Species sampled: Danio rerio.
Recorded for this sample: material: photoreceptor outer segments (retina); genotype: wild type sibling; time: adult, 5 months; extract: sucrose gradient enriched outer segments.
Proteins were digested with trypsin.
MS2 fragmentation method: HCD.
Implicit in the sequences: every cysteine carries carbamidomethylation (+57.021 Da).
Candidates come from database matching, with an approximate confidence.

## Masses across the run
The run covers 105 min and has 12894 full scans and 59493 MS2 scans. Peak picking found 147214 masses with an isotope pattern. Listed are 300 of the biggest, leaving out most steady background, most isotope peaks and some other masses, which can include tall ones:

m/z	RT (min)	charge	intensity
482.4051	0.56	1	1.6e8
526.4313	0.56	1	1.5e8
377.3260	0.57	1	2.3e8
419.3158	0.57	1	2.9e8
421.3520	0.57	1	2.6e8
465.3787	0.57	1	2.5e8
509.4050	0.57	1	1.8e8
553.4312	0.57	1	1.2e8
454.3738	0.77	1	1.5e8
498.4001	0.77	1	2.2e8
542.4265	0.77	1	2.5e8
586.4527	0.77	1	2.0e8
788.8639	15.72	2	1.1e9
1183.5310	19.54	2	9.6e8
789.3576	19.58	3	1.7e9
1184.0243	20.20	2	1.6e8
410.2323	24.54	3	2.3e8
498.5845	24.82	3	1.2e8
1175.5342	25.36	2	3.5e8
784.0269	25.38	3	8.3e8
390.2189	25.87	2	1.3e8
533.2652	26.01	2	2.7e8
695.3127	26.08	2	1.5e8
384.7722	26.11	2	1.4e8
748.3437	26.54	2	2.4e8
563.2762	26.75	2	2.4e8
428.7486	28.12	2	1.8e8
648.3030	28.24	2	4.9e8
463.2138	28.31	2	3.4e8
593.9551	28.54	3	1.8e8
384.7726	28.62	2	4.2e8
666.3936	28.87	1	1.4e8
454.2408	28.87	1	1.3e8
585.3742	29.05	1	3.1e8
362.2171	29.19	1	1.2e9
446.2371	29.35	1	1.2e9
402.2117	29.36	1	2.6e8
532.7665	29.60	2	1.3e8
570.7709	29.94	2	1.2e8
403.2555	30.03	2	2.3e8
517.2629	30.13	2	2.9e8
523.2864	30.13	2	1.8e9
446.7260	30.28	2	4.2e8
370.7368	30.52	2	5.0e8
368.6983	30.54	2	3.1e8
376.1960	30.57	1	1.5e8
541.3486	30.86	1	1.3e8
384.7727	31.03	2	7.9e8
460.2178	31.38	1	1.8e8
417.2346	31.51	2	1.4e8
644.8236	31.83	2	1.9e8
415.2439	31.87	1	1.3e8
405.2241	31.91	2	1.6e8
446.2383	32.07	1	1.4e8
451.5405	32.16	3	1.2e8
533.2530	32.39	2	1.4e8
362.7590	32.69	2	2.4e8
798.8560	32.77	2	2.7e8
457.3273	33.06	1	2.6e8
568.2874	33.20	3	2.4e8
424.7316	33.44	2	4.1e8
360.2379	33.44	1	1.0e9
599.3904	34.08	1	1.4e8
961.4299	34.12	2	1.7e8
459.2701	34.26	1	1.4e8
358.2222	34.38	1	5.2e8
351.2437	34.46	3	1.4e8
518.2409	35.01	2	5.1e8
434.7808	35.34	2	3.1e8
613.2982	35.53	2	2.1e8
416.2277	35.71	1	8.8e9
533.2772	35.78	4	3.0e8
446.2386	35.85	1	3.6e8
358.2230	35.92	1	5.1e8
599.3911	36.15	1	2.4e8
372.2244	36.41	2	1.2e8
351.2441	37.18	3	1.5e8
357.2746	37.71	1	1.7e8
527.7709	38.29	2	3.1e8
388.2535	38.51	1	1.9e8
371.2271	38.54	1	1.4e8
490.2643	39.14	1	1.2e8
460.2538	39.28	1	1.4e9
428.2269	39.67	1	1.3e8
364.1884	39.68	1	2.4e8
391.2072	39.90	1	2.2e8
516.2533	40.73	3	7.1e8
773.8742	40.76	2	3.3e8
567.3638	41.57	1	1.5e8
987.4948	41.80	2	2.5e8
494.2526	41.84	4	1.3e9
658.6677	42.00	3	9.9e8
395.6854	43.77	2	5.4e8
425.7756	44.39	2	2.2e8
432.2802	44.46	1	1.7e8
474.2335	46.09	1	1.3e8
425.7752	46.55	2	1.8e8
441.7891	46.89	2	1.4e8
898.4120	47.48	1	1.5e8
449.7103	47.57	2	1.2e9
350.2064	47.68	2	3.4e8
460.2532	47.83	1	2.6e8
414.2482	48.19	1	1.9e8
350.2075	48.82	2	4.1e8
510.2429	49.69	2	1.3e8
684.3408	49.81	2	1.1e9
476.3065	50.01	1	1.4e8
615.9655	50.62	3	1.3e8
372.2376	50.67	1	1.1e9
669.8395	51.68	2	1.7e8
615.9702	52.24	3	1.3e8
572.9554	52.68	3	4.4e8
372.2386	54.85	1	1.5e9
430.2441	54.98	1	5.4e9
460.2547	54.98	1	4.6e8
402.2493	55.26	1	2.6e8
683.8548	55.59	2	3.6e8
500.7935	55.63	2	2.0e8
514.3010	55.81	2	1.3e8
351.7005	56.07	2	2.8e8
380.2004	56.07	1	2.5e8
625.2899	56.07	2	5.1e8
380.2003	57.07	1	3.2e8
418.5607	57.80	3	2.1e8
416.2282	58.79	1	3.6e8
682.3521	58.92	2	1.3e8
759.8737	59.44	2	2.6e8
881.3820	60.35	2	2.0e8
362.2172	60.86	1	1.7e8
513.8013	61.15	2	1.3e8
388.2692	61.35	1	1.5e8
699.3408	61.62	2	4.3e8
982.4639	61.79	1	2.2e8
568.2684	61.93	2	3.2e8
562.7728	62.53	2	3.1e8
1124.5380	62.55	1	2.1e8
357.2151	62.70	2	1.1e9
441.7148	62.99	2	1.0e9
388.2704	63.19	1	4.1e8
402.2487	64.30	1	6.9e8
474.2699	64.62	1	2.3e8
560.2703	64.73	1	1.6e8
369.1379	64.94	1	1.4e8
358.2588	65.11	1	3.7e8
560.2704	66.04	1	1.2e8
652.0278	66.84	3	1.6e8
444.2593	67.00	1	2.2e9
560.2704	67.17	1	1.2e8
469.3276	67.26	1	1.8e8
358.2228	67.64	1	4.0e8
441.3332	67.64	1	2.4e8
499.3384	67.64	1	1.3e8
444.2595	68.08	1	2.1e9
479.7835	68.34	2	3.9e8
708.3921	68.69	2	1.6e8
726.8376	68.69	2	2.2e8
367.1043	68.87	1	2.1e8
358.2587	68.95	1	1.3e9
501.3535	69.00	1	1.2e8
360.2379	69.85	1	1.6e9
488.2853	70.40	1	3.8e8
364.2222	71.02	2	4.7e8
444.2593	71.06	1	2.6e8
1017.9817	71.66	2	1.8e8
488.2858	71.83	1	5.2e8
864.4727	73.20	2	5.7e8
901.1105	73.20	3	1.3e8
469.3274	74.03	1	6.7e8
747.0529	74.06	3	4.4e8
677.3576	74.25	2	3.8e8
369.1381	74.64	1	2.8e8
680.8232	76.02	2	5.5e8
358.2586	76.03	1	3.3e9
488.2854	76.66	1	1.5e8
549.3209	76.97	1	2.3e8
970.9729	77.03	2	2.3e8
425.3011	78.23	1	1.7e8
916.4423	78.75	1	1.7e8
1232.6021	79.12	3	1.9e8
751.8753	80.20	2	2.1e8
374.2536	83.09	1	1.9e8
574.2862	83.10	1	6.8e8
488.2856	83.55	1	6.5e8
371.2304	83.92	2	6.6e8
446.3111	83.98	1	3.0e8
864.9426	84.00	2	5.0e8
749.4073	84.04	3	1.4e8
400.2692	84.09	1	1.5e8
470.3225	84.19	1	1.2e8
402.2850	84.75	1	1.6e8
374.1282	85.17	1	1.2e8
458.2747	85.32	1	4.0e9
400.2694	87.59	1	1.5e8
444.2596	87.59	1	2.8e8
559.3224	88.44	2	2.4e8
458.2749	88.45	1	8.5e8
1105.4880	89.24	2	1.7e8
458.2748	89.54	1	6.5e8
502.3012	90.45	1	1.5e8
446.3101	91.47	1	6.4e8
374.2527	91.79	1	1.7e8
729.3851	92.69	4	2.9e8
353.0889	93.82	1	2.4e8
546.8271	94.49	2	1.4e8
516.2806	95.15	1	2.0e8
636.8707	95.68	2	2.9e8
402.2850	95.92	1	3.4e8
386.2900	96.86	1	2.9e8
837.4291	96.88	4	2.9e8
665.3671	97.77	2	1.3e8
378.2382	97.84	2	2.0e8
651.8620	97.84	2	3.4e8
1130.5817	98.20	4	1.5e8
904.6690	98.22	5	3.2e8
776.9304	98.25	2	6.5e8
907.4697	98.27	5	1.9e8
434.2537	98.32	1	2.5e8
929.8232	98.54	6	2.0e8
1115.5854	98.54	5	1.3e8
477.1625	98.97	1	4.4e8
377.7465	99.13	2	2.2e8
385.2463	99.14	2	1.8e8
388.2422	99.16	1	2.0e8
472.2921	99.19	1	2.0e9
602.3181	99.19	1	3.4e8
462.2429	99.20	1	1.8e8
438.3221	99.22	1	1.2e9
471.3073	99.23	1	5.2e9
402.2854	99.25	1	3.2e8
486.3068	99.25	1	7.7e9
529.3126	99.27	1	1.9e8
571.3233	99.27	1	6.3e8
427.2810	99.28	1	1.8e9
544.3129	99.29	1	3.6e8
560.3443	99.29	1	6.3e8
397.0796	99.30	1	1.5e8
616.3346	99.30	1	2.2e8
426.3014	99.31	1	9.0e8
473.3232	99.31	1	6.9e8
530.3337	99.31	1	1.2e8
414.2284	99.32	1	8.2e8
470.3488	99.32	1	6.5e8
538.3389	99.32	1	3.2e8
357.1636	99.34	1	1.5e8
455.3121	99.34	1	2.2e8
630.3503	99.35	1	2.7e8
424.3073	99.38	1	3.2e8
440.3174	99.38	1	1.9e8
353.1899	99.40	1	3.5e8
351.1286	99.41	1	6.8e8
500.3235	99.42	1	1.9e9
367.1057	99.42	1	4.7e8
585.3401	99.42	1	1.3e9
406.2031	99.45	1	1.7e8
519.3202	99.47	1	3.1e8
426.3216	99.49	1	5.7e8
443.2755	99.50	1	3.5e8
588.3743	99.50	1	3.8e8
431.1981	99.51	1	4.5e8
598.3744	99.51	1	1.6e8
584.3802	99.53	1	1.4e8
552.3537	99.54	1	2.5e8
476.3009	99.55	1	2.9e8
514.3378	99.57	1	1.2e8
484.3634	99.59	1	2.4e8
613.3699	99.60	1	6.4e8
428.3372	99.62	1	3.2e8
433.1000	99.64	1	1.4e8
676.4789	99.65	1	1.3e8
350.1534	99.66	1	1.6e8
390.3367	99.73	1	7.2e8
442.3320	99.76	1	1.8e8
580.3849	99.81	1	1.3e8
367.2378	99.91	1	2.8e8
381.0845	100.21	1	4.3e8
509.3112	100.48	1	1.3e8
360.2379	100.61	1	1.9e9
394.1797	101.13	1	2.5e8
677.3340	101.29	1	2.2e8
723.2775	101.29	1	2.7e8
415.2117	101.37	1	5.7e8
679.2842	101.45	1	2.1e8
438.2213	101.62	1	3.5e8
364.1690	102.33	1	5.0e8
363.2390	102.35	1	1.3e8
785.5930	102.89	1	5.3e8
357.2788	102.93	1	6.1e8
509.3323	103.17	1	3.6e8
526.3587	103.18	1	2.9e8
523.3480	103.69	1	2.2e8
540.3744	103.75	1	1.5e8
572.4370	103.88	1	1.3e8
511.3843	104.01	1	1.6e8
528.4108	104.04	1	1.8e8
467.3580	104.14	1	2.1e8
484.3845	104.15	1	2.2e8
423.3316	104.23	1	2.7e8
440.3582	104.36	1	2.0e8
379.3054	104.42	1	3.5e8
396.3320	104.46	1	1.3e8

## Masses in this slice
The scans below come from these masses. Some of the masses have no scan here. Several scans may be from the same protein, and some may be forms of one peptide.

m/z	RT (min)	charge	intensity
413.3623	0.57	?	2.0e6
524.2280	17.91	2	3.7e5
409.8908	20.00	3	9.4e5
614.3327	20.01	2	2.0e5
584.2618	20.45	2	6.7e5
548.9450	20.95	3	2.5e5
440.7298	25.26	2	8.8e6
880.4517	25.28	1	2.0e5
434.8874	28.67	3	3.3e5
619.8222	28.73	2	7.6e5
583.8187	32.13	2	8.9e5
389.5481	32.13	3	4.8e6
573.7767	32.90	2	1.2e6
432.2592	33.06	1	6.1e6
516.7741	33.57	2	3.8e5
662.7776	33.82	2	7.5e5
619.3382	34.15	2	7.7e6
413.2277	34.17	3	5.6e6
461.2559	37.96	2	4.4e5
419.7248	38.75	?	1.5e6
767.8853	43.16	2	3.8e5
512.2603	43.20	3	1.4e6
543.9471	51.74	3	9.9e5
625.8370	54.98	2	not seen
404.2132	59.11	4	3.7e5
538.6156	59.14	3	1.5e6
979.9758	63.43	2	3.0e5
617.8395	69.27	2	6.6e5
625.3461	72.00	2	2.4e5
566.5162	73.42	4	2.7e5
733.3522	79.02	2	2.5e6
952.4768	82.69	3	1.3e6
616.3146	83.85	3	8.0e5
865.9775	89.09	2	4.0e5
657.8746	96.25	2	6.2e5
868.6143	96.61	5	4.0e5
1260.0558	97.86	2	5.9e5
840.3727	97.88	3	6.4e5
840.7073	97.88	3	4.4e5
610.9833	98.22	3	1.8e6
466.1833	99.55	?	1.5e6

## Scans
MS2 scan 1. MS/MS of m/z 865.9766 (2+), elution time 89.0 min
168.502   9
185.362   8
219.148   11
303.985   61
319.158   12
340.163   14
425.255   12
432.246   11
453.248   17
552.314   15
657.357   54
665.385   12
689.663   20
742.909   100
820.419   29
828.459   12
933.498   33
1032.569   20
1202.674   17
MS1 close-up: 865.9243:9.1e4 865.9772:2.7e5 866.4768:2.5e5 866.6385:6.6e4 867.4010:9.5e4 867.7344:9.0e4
Best hit: FVPGQGLVLYPQIGDK
Est. probability: 99%
Alternatives: nothing close
Source protein: Ephrin-B2a (efnb2a, O73874)
Ions assigned: 219.148 a2 | 319.158 y3 | 340.163 int PGQG | 432.246 y4 | 453.248 int PGQGL | 552.314 int PGQGLV | 657.357 y6 | 742.909 y14 2+ | 820.419 y7 | 933.498 y8 | 1032.569 y9 | 1202.674 y11

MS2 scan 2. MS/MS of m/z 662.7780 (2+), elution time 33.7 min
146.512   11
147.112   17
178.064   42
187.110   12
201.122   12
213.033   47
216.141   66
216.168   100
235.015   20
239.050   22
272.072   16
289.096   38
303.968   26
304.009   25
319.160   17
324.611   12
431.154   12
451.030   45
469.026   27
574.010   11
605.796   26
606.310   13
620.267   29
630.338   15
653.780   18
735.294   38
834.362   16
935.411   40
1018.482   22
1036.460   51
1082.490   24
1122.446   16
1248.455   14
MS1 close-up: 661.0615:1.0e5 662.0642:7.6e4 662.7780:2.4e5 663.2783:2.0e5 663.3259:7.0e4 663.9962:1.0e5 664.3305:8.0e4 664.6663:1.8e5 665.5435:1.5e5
Best hit: CQTTVDWDGDK
Est. probability: 99%
Alternatives: nothing close
Source protein: Cellular retinol-binding protein type 1 (rbp5, Q6W6P1)
Ions assigned: 147.112 y1 | 272.072 b2-NH3 | 289.096 b2 | 319.160 y3 | 620.267 y5 | 735.294 y6 | 834.362 y7 | 935.411 y8 | 1036.460 y9

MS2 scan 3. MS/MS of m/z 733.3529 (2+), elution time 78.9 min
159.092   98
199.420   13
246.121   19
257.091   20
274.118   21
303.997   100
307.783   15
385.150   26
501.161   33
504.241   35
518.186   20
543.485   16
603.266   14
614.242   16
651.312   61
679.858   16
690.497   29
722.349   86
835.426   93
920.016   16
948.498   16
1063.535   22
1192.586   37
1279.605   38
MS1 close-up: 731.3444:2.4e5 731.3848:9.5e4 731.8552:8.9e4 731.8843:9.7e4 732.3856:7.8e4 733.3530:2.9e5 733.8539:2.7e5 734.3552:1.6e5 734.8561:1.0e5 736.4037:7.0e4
Best hit: WSEDILAFNQDK
Est. probability: 99%
Alternatives: nothing close
Source protein: Peroxiredoxin-6 (prdx6, Q6PBK9)
Ions assigned: 159.092 W immonium | 246.121 a2 | 274.118 b2 | 385.150 b3-H2O | 504.241 y4 | 518.186 b4 | 651.312 y5 | 722.349 y6 | 835.426 y7 | 948.498 y8 | 1063.535 y9 | 1192.586 y10 | 1279.605 y11

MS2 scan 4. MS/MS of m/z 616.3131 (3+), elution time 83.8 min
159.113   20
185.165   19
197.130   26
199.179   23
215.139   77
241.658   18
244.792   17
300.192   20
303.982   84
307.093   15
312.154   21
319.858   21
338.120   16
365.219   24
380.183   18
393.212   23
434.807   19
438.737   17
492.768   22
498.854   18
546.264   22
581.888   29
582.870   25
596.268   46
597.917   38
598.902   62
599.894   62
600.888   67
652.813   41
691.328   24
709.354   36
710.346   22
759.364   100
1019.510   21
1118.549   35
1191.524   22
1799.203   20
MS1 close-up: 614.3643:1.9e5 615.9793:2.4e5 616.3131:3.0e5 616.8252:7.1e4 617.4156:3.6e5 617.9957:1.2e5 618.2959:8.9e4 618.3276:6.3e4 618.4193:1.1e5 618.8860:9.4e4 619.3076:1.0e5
Best hit: ELSVLLGM[Oxidation]LDPDERDK at M+1
Est. probability: 85%
Alternatives: something else, 15%
Source protein: Peroxiredoxin-6 (prdx6, Q6PBK9)
Ions assigned: 215.139 a2 | 300.192 int LSV | 312.154 b3-H2O | 380.183 y6 2+ | 596.268 y10 2+ | 652.813 y11 2+ | 709.354 y12 2+ | 759.364 y6 | 1191.524 y10

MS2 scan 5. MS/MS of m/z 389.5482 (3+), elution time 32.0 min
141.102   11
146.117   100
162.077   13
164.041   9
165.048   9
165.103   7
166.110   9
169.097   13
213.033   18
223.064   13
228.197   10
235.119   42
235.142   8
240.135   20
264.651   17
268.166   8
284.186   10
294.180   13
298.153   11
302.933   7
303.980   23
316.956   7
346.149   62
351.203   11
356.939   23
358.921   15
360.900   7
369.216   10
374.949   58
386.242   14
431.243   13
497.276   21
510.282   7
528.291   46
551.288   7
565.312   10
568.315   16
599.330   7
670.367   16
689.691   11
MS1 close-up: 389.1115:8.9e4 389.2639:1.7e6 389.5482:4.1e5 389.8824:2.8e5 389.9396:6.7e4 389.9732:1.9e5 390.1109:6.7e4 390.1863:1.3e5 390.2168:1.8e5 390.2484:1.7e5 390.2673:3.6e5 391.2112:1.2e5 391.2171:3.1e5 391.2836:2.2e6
Best hit: PAVTQAAPHFK
Est. probability: 99%
Alternatives: nothing close
Source protein: Thioredoxin-dependent peroxide reductase, mitochondrial (prdx3, Q5BJB9)
Ions assigned: 141.102 a2 | 169.097 b2 | 240.135 int AAP | 264.651 y4 2+ | 268.166 b3 | 294.180 y2 | 351.203 b4-H2O | 369.216 b4 | 431.243 y3 | 497.276 b5 | 510.282 y4-H2O | 528.291 y4 | 551.288 b6-NH3 | 568.315 b6 | 599.330 y5 | 670.367 y6

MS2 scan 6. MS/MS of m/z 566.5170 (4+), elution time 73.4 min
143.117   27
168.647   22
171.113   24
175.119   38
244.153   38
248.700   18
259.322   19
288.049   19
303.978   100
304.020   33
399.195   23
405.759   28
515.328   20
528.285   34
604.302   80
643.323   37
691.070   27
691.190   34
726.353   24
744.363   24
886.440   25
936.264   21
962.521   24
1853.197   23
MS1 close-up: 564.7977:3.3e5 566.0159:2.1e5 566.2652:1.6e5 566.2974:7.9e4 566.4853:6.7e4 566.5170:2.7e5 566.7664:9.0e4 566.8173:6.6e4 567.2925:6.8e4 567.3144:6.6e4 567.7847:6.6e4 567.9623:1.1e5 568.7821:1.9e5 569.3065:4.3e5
Best hit: none found

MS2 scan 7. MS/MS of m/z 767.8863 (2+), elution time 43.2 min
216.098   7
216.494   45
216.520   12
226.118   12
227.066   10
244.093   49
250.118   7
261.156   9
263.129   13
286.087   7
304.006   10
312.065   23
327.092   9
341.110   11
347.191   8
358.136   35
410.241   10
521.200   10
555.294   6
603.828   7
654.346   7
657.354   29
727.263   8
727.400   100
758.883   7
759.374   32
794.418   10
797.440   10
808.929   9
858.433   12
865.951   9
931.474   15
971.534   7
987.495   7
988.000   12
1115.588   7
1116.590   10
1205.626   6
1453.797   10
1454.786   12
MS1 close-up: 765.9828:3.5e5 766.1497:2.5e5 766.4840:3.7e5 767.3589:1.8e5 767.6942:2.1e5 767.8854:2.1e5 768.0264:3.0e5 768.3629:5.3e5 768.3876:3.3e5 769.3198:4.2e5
Best hit: QSNPHISTVYFNK
Est. probability: 90%
Alternatives: nothing close
Source protein: Sidoreflexin (sfxn3, A1L257)
Ions assigned: 216.098 b2 | 261.156 y2 | 758.883 precursor-H2O 2+ | 759.374 precursor-NH3 2+ | 858.433 y7 | 971.534 y8 | 1205.626 y10

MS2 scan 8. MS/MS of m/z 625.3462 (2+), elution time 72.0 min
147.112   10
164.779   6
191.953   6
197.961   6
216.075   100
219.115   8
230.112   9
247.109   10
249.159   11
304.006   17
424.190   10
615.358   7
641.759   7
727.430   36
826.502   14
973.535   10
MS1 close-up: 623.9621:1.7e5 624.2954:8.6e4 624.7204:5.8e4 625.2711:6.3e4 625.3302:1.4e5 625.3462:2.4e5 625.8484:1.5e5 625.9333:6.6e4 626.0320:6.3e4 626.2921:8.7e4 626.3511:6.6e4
Best hit: LYM[Oxidation]VPLEQLK
Est. probability: 90%
Alternatives: nothing close
Source protein: Ephrin-B2a (efnb2a, O73874)
Ions assigned: 147.112 y1 | 249.159 a2 | 424.190 b3 | 727.430 y6 | 826.502 y7 | 973.535 y8

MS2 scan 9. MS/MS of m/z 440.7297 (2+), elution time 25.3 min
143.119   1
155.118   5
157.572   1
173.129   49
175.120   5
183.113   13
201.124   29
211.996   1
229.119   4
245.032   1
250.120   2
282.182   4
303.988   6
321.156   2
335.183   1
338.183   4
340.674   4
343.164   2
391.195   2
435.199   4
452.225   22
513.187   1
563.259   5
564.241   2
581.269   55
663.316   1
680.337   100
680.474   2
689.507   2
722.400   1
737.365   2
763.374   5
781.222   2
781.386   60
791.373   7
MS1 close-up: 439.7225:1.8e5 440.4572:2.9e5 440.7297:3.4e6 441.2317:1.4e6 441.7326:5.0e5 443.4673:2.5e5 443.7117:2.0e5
Best hit: VTVENYR
Est. probability: 99%
Alternatives: nothing close
Source protein: Sidoreflexin (sfxn3, A1L257)
Ions assigned: 173.129 a2 | 175.120 y1 | 183.113 b2-H2O | 201.124 b2 | 229.119 int VE | 282.182 b3-H2O | 321.156 y2-NH3 | 338.183 y2 | 340.674 y5 2+ | 343.164 int VEN | 391.195 y6 2+ | 435.199 y3-NH3 | 452.225 y3 | 563.259 y4-H2O | 564.241 y4-NH3 | 581.269 y4 | 663.316 y5-NH3 | 680.337 y5 | 763.374 y6-H2O | 781.386 y6

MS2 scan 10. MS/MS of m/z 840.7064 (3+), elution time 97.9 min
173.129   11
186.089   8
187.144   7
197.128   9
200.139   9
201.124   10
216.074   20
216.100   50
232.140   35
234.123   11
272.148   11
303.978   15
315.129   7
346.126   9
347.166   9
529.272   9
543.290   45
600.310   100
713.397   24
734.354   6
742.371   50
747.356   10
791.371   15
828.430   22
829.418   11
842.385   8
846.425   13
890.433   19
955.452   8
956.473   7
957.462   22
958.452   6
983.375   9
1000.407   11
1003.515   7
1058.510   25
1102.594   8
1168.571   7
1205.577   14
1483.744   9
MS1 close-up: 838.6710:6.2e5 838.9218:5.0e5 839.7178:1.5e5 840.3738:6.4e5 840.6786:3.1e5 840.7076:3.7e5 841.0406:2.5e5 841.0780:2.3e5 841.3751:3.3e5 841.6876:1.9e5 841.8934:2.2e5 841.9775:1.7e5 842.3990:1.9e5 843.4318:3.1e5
Best hit: NFDM[Oxidation]DFTLGQEFTEDLGPVDGR at M+1
Est. probability: 90%
Alternatives: nothing close
Source protein: Cellular retinol-binding protein type 1 (rbp5, Q6W6P1)
Ions assigned: 186.089 int GQ | 197.128 int PV | 232.140 y2 | 234.123 a2 | 272.148 y5 2+ | 315.129 int GQE | 346.126 int TED | 347.166 y3 | 543.290 y5 | 600.310 y6 | 713.397 y7 | 957.462 y9 | 983.375 b8-NH3 | 1000.407 b8 | 1058.510 y10 | 1205.577 y11

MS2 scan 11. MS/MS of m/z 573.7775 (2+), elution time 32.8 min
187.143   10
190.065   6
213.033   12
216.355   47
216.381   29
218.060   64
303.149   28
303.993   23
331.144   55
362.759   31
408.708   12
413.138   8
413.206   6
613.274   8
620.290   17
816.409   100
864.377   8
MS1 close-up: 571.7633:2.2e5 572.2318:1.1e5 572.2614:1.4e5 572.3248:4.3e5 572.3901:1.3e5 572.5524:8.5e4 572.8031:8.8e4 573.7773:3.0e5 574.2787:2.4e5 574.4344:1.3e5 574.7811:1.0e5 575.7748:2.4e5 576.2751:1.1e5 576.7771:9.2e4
Best hit: CGIPVTDAEGK
Est. probability: 90%
Alternatives: nothing close
Source protein: Sidoreflexin (sfxn3, A1L257)
Ions assigned: 190.065 a2 | 218.060 b2 | 303.149 a3 | 331.144 b3 | 408.708 y8 2+ | 413.206 int PVTD | 620.290 y6 | 816.409 y8

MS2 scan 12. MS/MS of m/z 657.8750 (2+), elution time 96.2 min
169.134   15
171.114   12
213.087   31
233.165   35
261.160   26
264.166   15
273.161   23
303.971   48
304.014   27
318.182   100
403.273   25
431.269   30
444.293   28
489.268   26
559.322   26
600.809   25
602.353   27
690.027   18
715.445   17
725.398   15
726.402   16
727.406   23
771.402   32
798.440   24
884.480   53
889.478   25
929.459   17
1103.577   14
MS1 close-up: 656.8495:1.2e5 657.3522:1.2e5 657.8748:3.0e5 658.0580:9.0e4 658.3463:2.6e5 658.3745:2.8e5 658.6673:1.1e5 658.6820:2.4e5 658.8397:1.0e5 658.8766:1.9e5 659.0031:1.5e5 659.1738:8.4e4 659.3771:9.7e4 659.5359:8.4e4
Best hit: GLFIIDPN[Deamidated]GIVR
Est. probability: 98%
Alternatives: nothing close
Source protein: Thioredoxin-dependent peroxide reductase, mitochondrial (prdx3, Q5BJB9)
Ions assigned: 171.114 b2 | 318.182 b3 | 403.273 a4 | 431.269 b4 | 444.293 y4 | 559.322 y5 | 771.402 y7 | 884.480 y8

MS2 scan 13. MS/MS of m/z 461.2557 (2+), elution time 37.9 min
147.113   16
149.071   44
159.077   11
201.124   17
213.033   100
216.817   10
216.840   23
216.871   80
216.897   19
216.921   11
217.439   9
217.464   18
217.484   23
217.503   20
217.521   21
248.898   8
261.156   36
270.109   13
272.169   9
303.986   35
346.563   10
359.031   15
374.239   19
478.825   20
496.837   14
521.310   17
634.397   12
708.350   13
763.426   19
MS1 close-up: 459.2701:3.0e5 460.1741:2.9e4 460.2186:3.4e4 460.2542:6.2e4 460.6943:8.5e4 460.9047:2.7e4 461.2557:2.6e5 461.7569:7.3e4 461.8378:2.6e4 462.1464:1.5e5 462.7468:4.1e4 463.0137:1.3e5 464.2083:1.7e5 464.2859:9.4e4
Best hit: ASEIFINK
Est. probability: 99%
Alternatives: nothing close
Source protein: Non-POU domain-containing octamer-binding protein isoform X1 (nono, A0AC58JHG1)
Ions assigned: 147.113 y1 | 159.077 b2 | 261.156 y2 | 270.109 b3-H2O | 374.239 y3 | 521.310 y4 | 634.397 y5

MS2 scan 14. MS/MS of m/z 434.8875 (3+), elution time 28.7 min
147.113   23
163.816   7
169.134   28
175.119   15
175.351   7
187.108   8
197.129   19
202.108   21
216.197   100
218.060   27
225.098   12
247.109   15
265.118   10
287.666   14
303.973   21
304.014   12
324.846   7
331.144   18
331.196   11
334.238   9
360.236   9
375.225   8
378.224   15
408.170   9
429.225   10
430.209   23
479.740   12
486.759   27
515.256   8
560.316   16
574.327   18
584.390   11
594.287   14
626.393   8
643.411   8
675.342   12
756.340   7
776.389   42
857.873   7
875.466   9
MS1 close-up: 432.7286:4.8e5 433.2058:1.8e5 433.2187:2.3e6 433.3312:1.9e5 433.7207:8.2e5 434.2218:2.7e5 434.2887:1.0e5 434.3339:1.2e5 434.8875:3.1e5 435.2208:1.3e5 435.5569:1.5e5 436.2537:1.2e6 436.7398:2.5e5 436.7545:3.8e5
Compared with scan 11, this peptide measures about 156.10 Da heavier. The peaks in common include scan 11's b2 and b3. Shifted by that mass, divided by the ion's charge: scan 11's y6 to 776.389 (y7 here), y8 2+ to 486.759 (y9 2+ here).
Best hit: CGIPVTDAEGKR
Est. probability: 99%
Alternatives: nothing close
Source protein: Sidoreflexin (sfxn3, A1L257)
Ions assigned: 175.119 y1 | 218.060 b2 | 331.144 b3 | 360.236 y3 | 429.225 y8-H2O 2+ | 486.759 y9 2+ | 560.316 y5 | 675.342 y6 | 776.389 y7 | 875.466 y8

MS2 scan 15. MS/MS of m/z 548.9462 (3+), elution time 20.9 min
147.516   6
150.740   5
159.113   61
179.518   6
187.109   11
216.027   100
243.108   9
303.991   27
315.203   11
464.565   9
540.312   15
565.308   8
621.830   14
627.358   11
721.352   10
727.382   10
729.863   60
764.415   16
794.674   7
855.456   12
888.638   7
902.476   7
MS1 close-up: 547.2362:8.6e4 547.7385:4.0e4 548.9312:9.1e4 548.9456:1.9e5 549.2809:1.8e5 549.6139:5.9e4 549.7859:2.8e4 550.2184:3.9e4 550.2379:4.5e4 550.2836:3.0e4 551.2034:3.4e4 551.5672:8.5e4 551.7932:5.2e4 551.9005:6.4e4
Best hit: SVSENAGVHHNGPLAR
Est. probability: 90%
Alternatives: nothing close
Source protein: Mitochondrial fission factor homolog B (zgc:66022, Q7SZQ4)
Ions assigned: 159.113 a2 | 187.109 b2 | 243.108 int NAG | 621.830 y12 2+ | 627.358 y6 | 721.352 y14-NH3 2+ | 729.863 y14 2+ | 764.415 y7

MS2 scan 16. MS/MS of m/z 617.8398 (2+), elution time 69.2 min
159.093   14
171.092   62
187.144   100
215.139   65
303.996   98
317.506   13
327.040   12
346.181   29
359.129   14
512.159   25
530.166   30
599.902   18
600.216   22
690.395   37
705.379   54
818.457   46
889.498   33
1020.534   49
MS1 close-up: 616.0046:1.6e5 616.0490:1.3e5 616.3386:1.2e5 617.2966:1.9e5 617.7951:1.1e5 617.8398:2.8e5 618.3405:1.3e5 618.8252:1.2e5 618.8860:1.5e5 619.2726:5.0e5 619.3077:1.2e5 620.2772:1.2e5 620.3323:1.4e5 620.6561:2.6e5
Best hit: TLMALGSEALTK
Est. probability: 90%
Alternatives: nothing close
Source protein: Transgelin-3 (tagln3a, A2BEV4)
Ions assigned: 187.144 a2 | 215.139 b2 | 346.181 b3 | 705.379 y7 | 818.457 y8 | 889.498 y9 | 1020.534 y10

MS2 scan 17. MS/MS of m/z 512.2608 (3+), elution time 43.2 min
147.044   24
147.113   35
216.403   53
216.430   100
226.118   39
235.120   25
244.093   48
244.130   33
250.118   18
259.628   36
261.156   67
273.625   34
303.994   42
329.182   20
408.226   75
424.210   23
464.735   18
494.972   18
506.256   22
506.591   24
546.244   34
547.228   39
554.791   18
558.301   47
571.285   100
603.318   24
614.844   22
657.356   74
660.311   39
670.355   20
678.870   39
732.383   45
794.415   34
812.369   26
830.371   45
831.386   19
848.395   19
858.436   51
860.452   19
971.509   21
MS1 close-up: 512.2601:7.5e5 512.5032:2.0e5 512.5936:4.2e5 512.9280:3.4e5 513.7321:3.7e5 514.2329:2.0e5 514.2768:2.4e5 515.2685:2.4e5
Best hit: QSNPHISTVYFNK
Est. probability: 99%
Alternatives: nothing close
Source protein: Sidoreflexin (sfxn3, A1L257)
Ions assigned: 147.113 y1 | 235.120 int PH | 244.130 y2-NH3 | 261.156 y2 | 273.625 b5-H2O 2+ | 408.226 y3 | 424.210 b8-H2O 2+ | 506.256 precursor-H2O 3+ | 506.591 precursor-H2O 3+ isotope | 546.244 b5-H2O | 547.228 b5-NH3 | 554.791 y9 2+ | 571.285 y4 | 603.318 y10 2+ | 660.311 b6-NH3 | 670.355 y5 | 848.395 b8-NH3 | 858.436 y7 | 971.509 y8

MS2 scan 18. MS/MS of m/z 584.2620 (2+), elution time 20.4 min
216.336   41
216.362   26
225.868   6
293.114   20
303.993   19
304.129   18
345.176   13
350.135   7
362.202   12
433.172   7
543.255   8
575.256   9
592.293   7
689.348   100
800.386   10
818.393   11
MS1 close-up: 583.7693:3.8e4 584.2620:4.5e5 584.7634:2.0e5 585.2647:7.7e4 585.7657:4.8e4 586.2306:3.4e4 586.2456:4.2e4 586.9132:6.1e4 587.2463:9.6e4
Best hit: EGYEPTEGASK
Est. probability: 90%
Alternatives: nothing close
Source protein: Cytochrome c oxidase assembly factor 6 (coa6, B8A5J2)
Ions assigned: 293.114 int YE | 345.176 y7 2+ | 350.135 b3 | 362.202 y4 | 575.256 precursor-H2O 2+ | 592.293 y6 | 689.348 y7 | 800.386 y8-H2O | 818.393 y8

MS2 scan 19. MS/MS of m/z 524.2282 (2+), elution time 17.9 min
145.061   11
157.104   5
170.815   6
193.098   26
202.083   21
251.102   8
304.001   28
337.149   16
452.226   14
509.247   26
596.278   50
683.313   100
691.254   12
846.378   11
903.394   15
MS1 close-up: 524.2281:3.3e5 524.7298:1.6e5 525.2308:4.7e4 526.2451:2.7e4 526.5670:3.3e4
Best hit: SGGYSSGGGYR
Est. probability: 99%
Alternatives: nothing close
Source protein: Cold inducible RNA binding protein b isoform X1 (cirbpb, A0AC58IF24)
Ions assigned: 145.061 b2 | 202.083 b3 | 251.102 int YS | 452.226 y4 | 509.247 y5 | 596.278 y6 | 683.313 y7 | 846.378 y8 | 903.394 y9

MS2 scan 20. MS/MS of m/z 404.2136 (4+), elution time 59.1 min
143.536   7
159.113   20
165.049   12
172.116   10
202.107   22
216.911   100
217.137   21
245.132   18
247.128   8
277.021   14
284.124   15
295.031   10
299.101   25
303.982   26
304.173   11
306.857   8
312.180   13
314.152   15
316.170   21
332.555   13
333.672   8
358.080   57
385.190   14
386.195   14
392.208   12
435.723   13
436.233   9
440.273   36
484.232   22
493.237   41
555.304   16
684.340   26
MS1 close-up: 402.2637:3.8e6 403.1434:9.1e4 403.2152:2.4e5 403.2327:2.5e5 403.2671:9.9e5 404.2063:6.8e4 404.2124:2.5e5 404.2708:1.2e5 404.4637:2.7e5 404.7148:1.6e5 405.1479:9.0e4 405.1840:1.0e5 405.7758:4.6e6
Best hit: MIALSIDSVEDHRK
Est. probability: 99%
Alternatives: nothing close
Source protein: Peroxiredoxin-6 (prdx6, Q6PBK9)
Ions assigned: 217.137 a2 | 245.132 b2 | 316.170 b3 | 333.672 y5-H2O 2+ | 392.208 y6 2+ | 435.723 y7 2+ | 440.273 y3 | 484.232 y8-H2O 2+ | 493.237 y8 2+ | 555.304 y4 | 684.340 y5

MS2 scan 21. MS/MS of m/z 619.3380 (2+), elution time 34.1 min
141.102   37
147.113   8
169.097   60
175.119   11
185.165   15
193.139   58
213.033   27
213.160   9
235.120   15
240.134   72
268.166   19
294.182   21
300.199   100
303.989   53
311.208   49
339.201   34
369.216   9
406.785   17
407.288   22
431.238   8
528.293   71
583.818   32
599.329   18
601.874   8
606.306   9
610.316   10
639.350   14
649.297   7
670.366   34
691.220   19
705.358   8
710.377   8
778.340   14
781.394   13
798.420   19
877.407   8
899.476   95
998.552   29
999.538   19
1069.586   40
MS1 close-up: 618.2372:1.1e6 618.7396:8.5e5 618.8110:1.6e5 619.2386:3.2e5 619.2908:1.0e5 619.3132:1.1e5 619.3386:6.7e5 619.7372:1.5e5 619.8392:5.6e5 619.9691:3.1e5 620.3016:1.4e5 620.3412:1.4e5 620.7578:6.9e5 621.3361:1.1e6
Against scan 5, this peptide measures about 71.04 Da heavier. Shared peaks include that scan's y2, y3, y4, y5 and y6. Shifted by that mass: scan 5's b2 to 240.134 (b3 here), b3 to 339.201 (b4 here), b6 to 639.350 (b7 here).
Best hit: APAVTQAAPHFK
Est. probability: 99%
Alternatives: nothing close
Source protein: Thioredoxin-dependent peroxide reductase, mitochondrial (prdx3, Q5BJB9)
Ions assigned: 141.102 a2 | 147.113 y1 | 169.097 b2 | 235.120 int PH | 240.134 b3 | 268.166 int PAV | 294.182 y2 | 311.208 a4 | 339.201 b4 | 369.216 int PAVT | 431.238 y3 | 528.293 y4 | 583.818 y11 2+ | 599.329 y5 | 639.350 b7 | 670.366 y6 | 710.377 b8 | 781.394 y7-NH3 | 798.420 y7 | 899.476 y8 | 998.552 y9 | 1069.586 y10

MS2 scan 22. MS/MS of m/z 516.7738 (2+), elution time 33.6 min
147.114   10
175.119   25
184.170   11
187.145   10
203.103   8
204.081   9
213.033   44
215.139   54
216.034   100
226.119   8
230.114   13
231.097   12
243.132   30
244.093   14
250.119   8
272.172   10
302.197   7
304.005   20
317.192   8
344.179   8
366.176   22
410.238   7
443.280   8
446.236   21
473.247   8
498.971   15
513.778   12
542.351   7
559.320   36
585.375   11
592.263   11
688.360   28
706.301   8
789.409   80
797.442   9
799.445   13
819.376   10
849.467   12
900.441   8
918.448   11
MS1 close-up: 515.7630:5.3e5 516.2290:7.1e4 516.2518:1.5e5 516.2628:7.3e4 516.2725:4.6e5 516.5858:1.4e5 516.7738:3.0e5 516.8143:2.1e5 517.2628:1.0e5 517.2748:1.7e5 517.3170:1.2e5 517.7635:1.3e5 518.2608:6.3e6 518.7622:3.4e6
Best hit: LETELEAAR at M+1
Est. probability: 99%
Alternatives: nothing close
Source protein: Non-POU domain-containing octamer-binding protein isoform X1 (nono, A0AC58JHG1)
Ions assigned: 175.119 y1 | 203.103 int ET-CO | 215.139 a2 | 231.097 int ET | 243.132 b2 | 317.192 y3 | 344.179 b3 | 446.236 y4 | 559.320 y5 | 688.360 y6 | 789.409 y7 | 900.441 y8-H2O | 918.448 y8

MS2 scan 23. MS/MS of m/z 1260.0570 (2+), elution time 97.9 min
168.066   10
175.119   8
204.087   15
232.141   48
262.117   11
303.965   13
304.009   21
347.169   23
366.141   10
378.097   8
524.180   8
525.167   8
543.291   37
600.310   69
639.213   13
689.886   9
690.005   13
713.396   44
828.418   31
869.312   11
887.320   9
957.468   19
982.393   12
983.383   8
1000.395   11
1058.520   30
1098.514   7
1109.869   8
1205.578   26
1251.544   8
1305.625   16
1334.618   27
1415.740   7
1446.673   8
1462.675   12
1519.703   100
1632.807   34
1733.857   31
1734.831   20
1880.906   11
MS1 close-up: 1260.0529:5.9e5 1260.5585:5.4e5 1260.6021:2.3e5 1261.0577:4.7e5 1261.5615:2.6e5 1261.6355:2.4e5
Best hit: NFDM[Oxidation]DFTLGQEFTEDLGPVDGR
Est. probability: 99%
Alternatives: nothing close
Source protein: Cellular retinol-binding protein type 1 (rbp5, Q6W6P1)
Ions assigned: 175.119 y1 | 232.141 y2 | 262.117 b2 | 347.169 y3 | 378.097 int DM[Oxidation]D | 524.180 b4 | 525.167 int FDM[Oxidation]D | 543.291 y5 | 600.310 y6 | 639.213 b5 | 713.396 y7 | 828.418 y8 | 869.312 b7-H2O | 887.320 b7 | 957.468 y9 | 982.393 b8-H2O | 983.383 b8-NH3 | 1000.395 b8 | 1058.520 y10 | 1205.578 y11 | 1251.544 precursor-NH3 2+ | 1334.618 y12 | 1462.675 y13 | 1519.703 y14 | 1632.807 y15 | 1733.857 y16 | 1880.906 y17

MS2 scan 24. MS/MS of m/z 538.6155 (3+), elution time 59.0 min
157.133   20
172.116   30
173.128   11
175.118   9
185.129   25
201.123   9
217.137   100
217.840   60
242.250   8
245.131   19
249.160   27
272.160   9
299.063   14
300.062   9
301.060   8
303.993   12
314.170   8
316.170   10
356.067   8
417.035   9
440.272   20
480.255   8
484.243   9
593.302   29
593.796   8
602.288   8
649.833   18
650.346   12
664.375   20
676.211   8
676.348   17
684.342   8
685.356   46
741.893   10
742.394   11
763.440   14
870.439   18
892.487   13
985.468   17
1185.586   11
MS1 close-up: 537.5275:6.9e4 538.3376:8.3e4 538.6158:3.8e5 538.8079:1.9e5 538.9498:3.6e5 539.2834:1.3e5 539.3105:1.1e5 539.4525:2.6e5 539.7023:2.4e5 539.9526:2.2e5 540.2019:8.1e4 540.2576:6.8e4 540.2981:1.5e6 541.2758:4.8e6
The same neutral mass as scan 20, in a different charge state and at about the same time. The peaks in common include that scan's b2, b3, y3 and y5.
Best hit: MIALSIDSVEDHRK
Est. probability: 99%
Alternatives: nothing close
Source protein: Peroxiredoxin-6 (prdx6, Q6PBK9)
Ions assigned: 173.128 int LS-CO | 201.123 int LS | 217.137 a2 | 245.131 b2 | 272.160 int ALS | 316.170 b3 | 440.272 y3 | 593.302 y10 2+ | 649.833 y11 2+ | 676.348 y12-H2O 2+ | 684.342 y5 | 685.356 y12 2+ | 741.893 y13 2+ | 742.394 y13 2+ isotope | 870.439 y7 | 985.468 y8 | 1185.586 y10
Probably co-isolated: LAEVALAYAR [z=2] - 175.118 y1 | 185.129 b2 | 314.170 b3 | 480.255 y4 | 664.375 y6 | 763.440 y7 | 892.487 y8

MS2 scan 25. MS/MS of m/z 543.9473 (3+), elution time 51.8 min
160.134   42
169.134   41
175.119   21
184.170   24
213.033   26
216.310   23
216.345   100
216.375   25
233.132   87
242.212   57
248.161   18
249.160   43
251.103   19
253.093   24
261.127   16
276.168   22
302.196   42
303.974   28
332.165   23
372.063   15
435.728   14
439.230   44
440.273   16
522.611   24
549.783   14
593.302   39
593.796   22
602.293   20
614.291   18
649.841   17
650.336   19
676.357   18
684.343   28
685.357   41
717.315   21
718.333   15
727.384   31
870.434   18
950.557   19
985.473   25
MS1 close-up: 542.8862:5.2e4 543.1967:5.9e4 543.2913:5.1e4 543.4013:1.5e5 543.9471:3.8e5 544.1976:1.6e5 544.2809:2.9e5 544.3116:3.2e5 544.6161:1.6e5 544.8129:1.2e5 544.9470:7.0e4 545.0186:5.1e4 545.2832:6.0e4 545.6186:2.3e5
Relative to scan 20, the neutral mass is about 15.99 Da heavier. Shared peaks include that scan's y3, y5 and y7 2+. Shifted by that mass: scan 20's b2 to 261.127, b3 to 332.165.
Best hit: M[Oxidation]IALSIDSVEDHRK
Est. probability: 99%
Alternatives: nothing close
Source protein: Peroxiredoxin-6 (prdx6, Q6PBK9)
Ions assigned: 233.132 a2 | 261.127 b2 | 332.165 b3 | 435.728 y7 2+ | 440.273 y3 | 522.611 precursor-CH4SO 3+ | 549.783 y9 2+ | 593.302 y10 2+ | 649.841 y11 2+ | 650.336 y11 2+ isotope | 676.357 y12-H2O 2+ | 684.343 y5 | 685.357 y12 2+ | 870.434 y7 | 985.473 y8

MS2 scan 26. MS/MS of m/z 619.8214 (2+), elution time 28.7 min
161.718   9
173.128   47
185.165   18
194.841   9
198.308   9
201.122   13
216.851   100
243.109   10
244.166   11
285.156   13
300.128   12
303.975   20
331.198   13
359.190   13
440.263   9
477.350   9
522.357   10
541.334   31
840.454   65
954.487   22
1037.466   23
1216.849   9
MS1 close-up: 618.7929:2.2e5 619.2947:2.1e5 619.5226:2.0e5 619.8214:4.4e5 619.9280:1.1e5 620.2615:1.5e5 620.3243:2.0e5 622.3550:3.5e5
Best hit: VGQNPSDPISPK
Est. probability: 90%
Alternatives: nothing close
Source protein: Ephrin-B2a (efnb2a, O73874)
Ions assigned: 244.166 y2 | 285.156 b3 | 300.128 int GQN | 331.198 y3 | 541.334 y5 | 840.454 y8 | 954.487 y9

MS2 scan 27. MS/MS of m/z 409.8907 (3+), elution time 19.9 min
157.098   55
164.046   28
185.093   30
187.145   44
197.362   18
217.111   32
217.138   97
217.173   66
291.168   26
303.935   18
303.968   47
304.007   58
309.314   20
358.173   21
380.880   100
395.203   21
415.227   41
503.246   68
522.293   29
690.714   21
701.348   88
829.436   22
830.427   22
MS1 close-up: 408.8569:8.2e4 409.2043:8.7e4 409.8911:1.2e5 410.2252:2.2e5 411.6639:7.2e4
Best hit: SPTIKPTPDGSK
Est. probability: 90%
Alternatives: nothing close
Source protein: Thioredoxin-dependent peroxide reductase, mitochondrial (prdx3, Q5BJB9)
Ions assigned: 157.098 a2 | 185.093 b2 | 291.168 y3 | 380.880 y11 3+ | 415.227 y8 2+ | 503.246 y5 | 522.293 y10 2+ | 701.348 y7 | 829.436 y8

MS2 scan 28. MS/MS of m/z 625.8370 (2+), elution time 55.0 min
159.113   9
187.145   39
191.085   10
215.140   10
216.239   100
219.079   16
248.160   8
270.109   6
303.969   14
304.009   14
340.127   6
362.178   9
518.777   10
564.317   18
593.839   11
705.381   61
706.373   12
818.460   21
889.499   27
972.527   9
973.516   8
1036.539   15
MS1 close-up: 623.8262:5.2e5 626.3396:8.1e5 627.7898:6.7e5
Relative to scan 16, this peptide measures about 15.99 Da heavier. The peaks in common include scan 16's b2, y7, y8 and y9. Moved by the same mass: that scan's b3 to 362.178, y10 to 1036.539.
Best hit: TLM[Oxidation]ALGSEALTK
Est. probability: 90%
Alternatives: nothing close
Source protein: Transgelin-3 (tagln3a, A2BEV4)
Ions assigned: 187.145 a2 | 191.085 int M[Oxidation]A-CO | 215.140 b2 | 219.079 int M[Oxidation]A | 248.160 y2 | 362.178 b3 | 518.777 y10 2+ | 593.839 precursor-CH4SO 2+ | 705.381 y7 | 818.460 y8 | 889.499 y9 | 1036.539 y10

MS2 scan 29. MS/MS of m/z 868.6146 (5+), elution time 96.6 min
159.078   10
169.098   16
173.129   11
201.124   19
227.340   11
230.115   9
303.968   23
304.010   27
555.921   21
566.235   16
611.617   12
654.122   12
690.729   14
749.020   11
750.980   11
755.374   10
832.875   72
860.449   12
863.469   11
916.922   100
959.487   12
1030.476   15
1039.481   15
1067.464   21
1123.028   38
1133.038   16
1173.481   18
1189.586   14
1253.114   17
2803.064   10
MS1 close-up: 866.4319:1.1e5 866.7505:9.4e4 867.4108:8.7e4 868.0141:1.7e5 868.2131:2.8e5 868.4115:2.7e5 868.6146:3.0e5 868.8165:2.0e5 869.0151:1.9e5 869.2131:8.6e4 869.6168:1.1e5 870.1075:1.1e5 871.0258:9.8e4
Best hit: no confident match

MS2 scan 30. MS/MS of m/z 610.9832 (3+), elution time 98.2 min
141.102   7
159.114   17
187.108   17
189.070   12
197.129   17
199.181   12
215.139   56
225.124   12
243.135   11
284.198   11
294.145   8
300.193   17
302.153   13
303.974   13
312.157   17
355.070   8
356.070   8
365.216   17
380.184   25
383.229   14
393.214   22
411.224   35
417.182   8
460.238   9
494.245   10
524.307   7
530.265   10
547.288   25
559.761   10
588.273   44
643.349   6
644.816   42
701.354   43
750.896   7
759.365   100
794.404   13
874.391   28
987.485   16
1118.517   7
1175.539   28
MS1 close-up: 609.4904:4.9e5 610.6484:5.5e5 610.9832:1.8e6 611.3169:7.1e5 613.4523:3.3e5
Best hit: ELSVLLGMLDPDERDK at M+1
Est. probability: 99%
Alternatives: nothing close
Source protein: Peroxiredoxin-6 (prdx6, Q6PBK9)
Ions assigned: 159.114 int SV-CO | 187.108 int SV | 189.070 int GM | 215.139 a2 | 225.124 b2-H2O | 243.135 b2 | 284.198 int LLG | 300.193 int LSV | 302.153 int LGM | 312.157 b3-H2O | 380.184 y6 2+ | 411.224 b4-H2O | 417.182 int GMLD | 494.245 y8 2+ | 524.307 b5-H2O | 530.265 y4-NH3 | 547.288 y4 | 559.761 y9 2+ | 588.273 y10 2+ | 644.816 y11 2+ | 701.354 y12 2+ | 750.896 y13 2+ | 759.365 y6 | 794.404 y14 2+ | 874.391 y7 | 987.485 y8 | 1118.517 y9 | 1175.539 y10

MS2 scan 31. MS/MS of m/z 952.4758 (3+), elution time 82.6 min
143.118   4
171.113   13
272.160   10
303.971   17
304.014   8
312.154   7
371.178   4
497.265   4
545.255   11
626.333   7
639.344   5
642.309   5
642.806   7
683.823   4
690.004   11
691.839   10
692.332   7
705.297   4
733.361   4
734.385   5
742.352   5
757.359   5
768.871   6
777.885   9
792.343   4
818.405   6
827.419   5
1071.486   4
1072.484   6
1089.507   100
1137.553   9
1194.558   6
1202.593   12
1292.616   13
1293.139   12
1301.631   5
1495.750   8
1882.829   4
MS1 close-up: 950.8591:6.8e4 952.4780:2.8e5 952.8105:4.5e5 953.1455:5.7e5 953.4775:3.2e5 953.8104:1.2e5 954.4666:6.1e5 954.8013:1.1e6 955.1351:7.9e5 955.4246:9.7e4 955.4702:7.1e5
Best hit: VATPVDWKPGQEVM[Oxidation]VIPSLSDEEANK
Est. probability: 90%
Alternatives: nothing close
Source protein: Peroxiredoxin-6 (prdx6, Q6PBK9)
Ions assigned: 143.118 a2 | 171.113 b2 | 272.160 b3 | 312.154 int PVD | 545.255 y10 2+ | 626.333 int PVDWK | 705.297 y6 | 768.871 b14-H2O 2+ | 777.885 b14 2+ | 792.343 y7 | 818.405 b15-H2O 2+ | 827.419 b15 2+ | 1071.486 y10-H2O | 1072.484 y10-NH3 | 1089.507 y10 | 1194.558 y21 2+ | 1202.593 y11 | 1292.616 y23 2+

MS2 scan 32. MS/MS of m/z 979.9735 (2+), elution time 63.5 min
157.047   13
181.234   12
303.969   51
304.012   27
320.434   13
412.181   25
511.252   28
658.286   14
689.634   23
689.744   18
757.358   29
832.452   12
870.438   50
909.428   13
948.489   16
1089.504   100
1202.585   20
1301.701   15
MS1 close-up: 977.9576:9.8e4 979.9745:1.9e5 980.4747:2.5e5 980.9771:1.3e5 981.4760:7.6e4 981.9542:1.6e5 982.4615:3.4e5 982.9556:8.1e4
Best hit: PGQEVM[Oxidation]VIPSLSDEEANK
Est. probability: 90%
Alternatives: nothing close
Source protein: Peroxiredoxin-6 (prdx6, Q6PBK9)
Ions assigned: 412.181 b4 | 511.252 b5 | 658.286 b6 | 757.358 b7 | 870.438 b8 | 1089.504 y10 | 1202.585 y11

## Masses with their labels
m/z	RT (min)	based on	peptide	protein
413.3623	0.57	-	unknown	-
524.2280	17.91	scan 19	SGGYSSGGGYR	cirbpb
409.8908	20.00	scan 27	SPTIKPTPDGSK	prdx3
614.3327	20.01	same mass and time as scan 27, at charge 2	SPTIKPTPDGSK	prdx3
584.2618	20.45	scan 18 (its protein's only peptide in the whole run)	EGYEPTEGASK	coa6 (rests on one peptide)
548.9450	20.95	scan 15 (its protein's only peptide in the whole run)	SVSENAGVHHNGPLAR	zgc:66022 (rests on one peptide)
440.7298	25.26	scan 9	VTVENYR	sfxn3
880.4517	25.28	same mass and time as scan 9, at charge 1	VTVENYR	sfxn3
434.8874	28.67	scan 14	CGIPVTDAEGKR	sfxn3
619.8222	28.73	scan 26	VGQNPSDPISPK	efnb2a
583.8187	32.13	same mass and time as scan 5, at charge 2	PAVTQAAPHFK	prdx3
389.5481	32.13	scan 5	PAVTQAAPHFK	prdx3
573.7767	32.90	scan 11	CGIPVTDAEGK	sfxn3
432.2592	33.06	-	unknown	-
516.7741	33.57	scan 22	LETELEAAR at M+1	nono
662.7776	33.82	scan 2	CQTTVDWDGDK	rbp5
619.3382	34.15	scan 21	APAVTQAAPHFK	prdx3
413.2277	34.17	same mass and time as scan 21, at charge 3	APAVTQAAPHFK	prdx3
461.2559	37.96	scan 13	ASEIFINK	nono
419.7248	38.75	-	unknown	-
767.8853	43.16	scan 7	QSNPHISTVYFNK	sfxn3
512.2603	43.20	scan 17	QSNPHISTVYFNK	sfxn3
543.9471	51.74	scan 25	M[Oxidation]IALSIDSVEDHRK	prdx6
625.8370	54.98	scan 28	TLM[Oxidation]ALGSEALTK	tagln3a
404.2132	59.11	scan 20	MIALSIDSVEDHRK	prdx6
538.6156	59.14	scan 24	MIALSIDSVEDHRK	prdx6
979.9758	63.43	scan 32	PGQEVM[Oxidation]VIPSLSDEEANK	prdx6
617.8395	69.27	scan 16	TLMALGSEALTK	tagln3a
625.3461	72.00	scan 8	LYM[Oxidation]VPLEQLK	efnb2a
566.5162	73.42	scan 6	unknown	-
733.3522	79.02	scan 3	WSEDILAFNQDK	prdx6
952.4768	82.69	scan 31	VATPVDWKPGQEVM[Oxidation]VIPSLSDEEANK	prdx6
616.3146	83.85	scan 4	ELSVLLGM[Oxidation]LDPDERDK at M+1	prdx6
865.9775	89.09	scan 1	FVPGQGLVLYPQIGDK	efnb2a
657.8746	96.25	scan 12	GLFIIDPN[Deamidated]GIVR	prdx3
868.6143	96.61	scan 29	unknown	-
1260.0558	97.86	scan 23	NFDM[Oxidation]DFTLGQEFTEDLGPVDGR	rbp5
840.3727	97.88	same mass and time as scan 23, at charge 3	NFDM[Oxidation]DFTLGQEFTEDLGPVDGR	rbp5
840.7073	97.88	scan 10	NFDM[Oxidation]DFTLGQEFTEDLGPVDGR at M+1	rbp5
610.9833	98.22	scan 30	ELSVLLGMLDPDERDK at M+1	prdx6
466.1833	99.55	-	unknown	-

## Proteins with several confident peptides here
- Scans 1, 8 and 26: 3 peptides of Ephrin-B2a (efnb2a, O73874). These scans cover residues 39-54, 75-84 and 161-172 of its 332 residues.
- Scans 2, 10 and 23: 2 peptides of Cellular retinol-binding protein type 1 (rbp5, Q6W6P1). These scans cover residues 63-84 and 86-96 of its 138 residues.
- Scans 3, 4, 20, 24, 25, 30, 31 and 32: 5 peptides of Peroxiredoxin-6 (prdx6, Q6PBK9). These scans cover residues 67-92, 108-123 and 174-199 of its 222 residues.
- Scans 5, 12, 21 and 27: 4 peptides of Thioredoxin-dependent peroxide reductase, mitochondrial (prdx3, Q5BJB9). These scans cover residues 57-68, 180-191 and 232-243 of its 250 residues.
- Scans 7, 9, 11, 14 and 17: 4 peptides of Sidoreflexin (sfxn3, A1L257). These scans cover residues 49-55, 203-214 and 308-320 of its 322 residues.
- Scans 13 and 22: 2 peptides of Non-POU domain-containing octamer-binding protein isoform X1 (nono, A0AC58JHG1). These scans cover residues 98-105 and 294-302 of its 441 residues.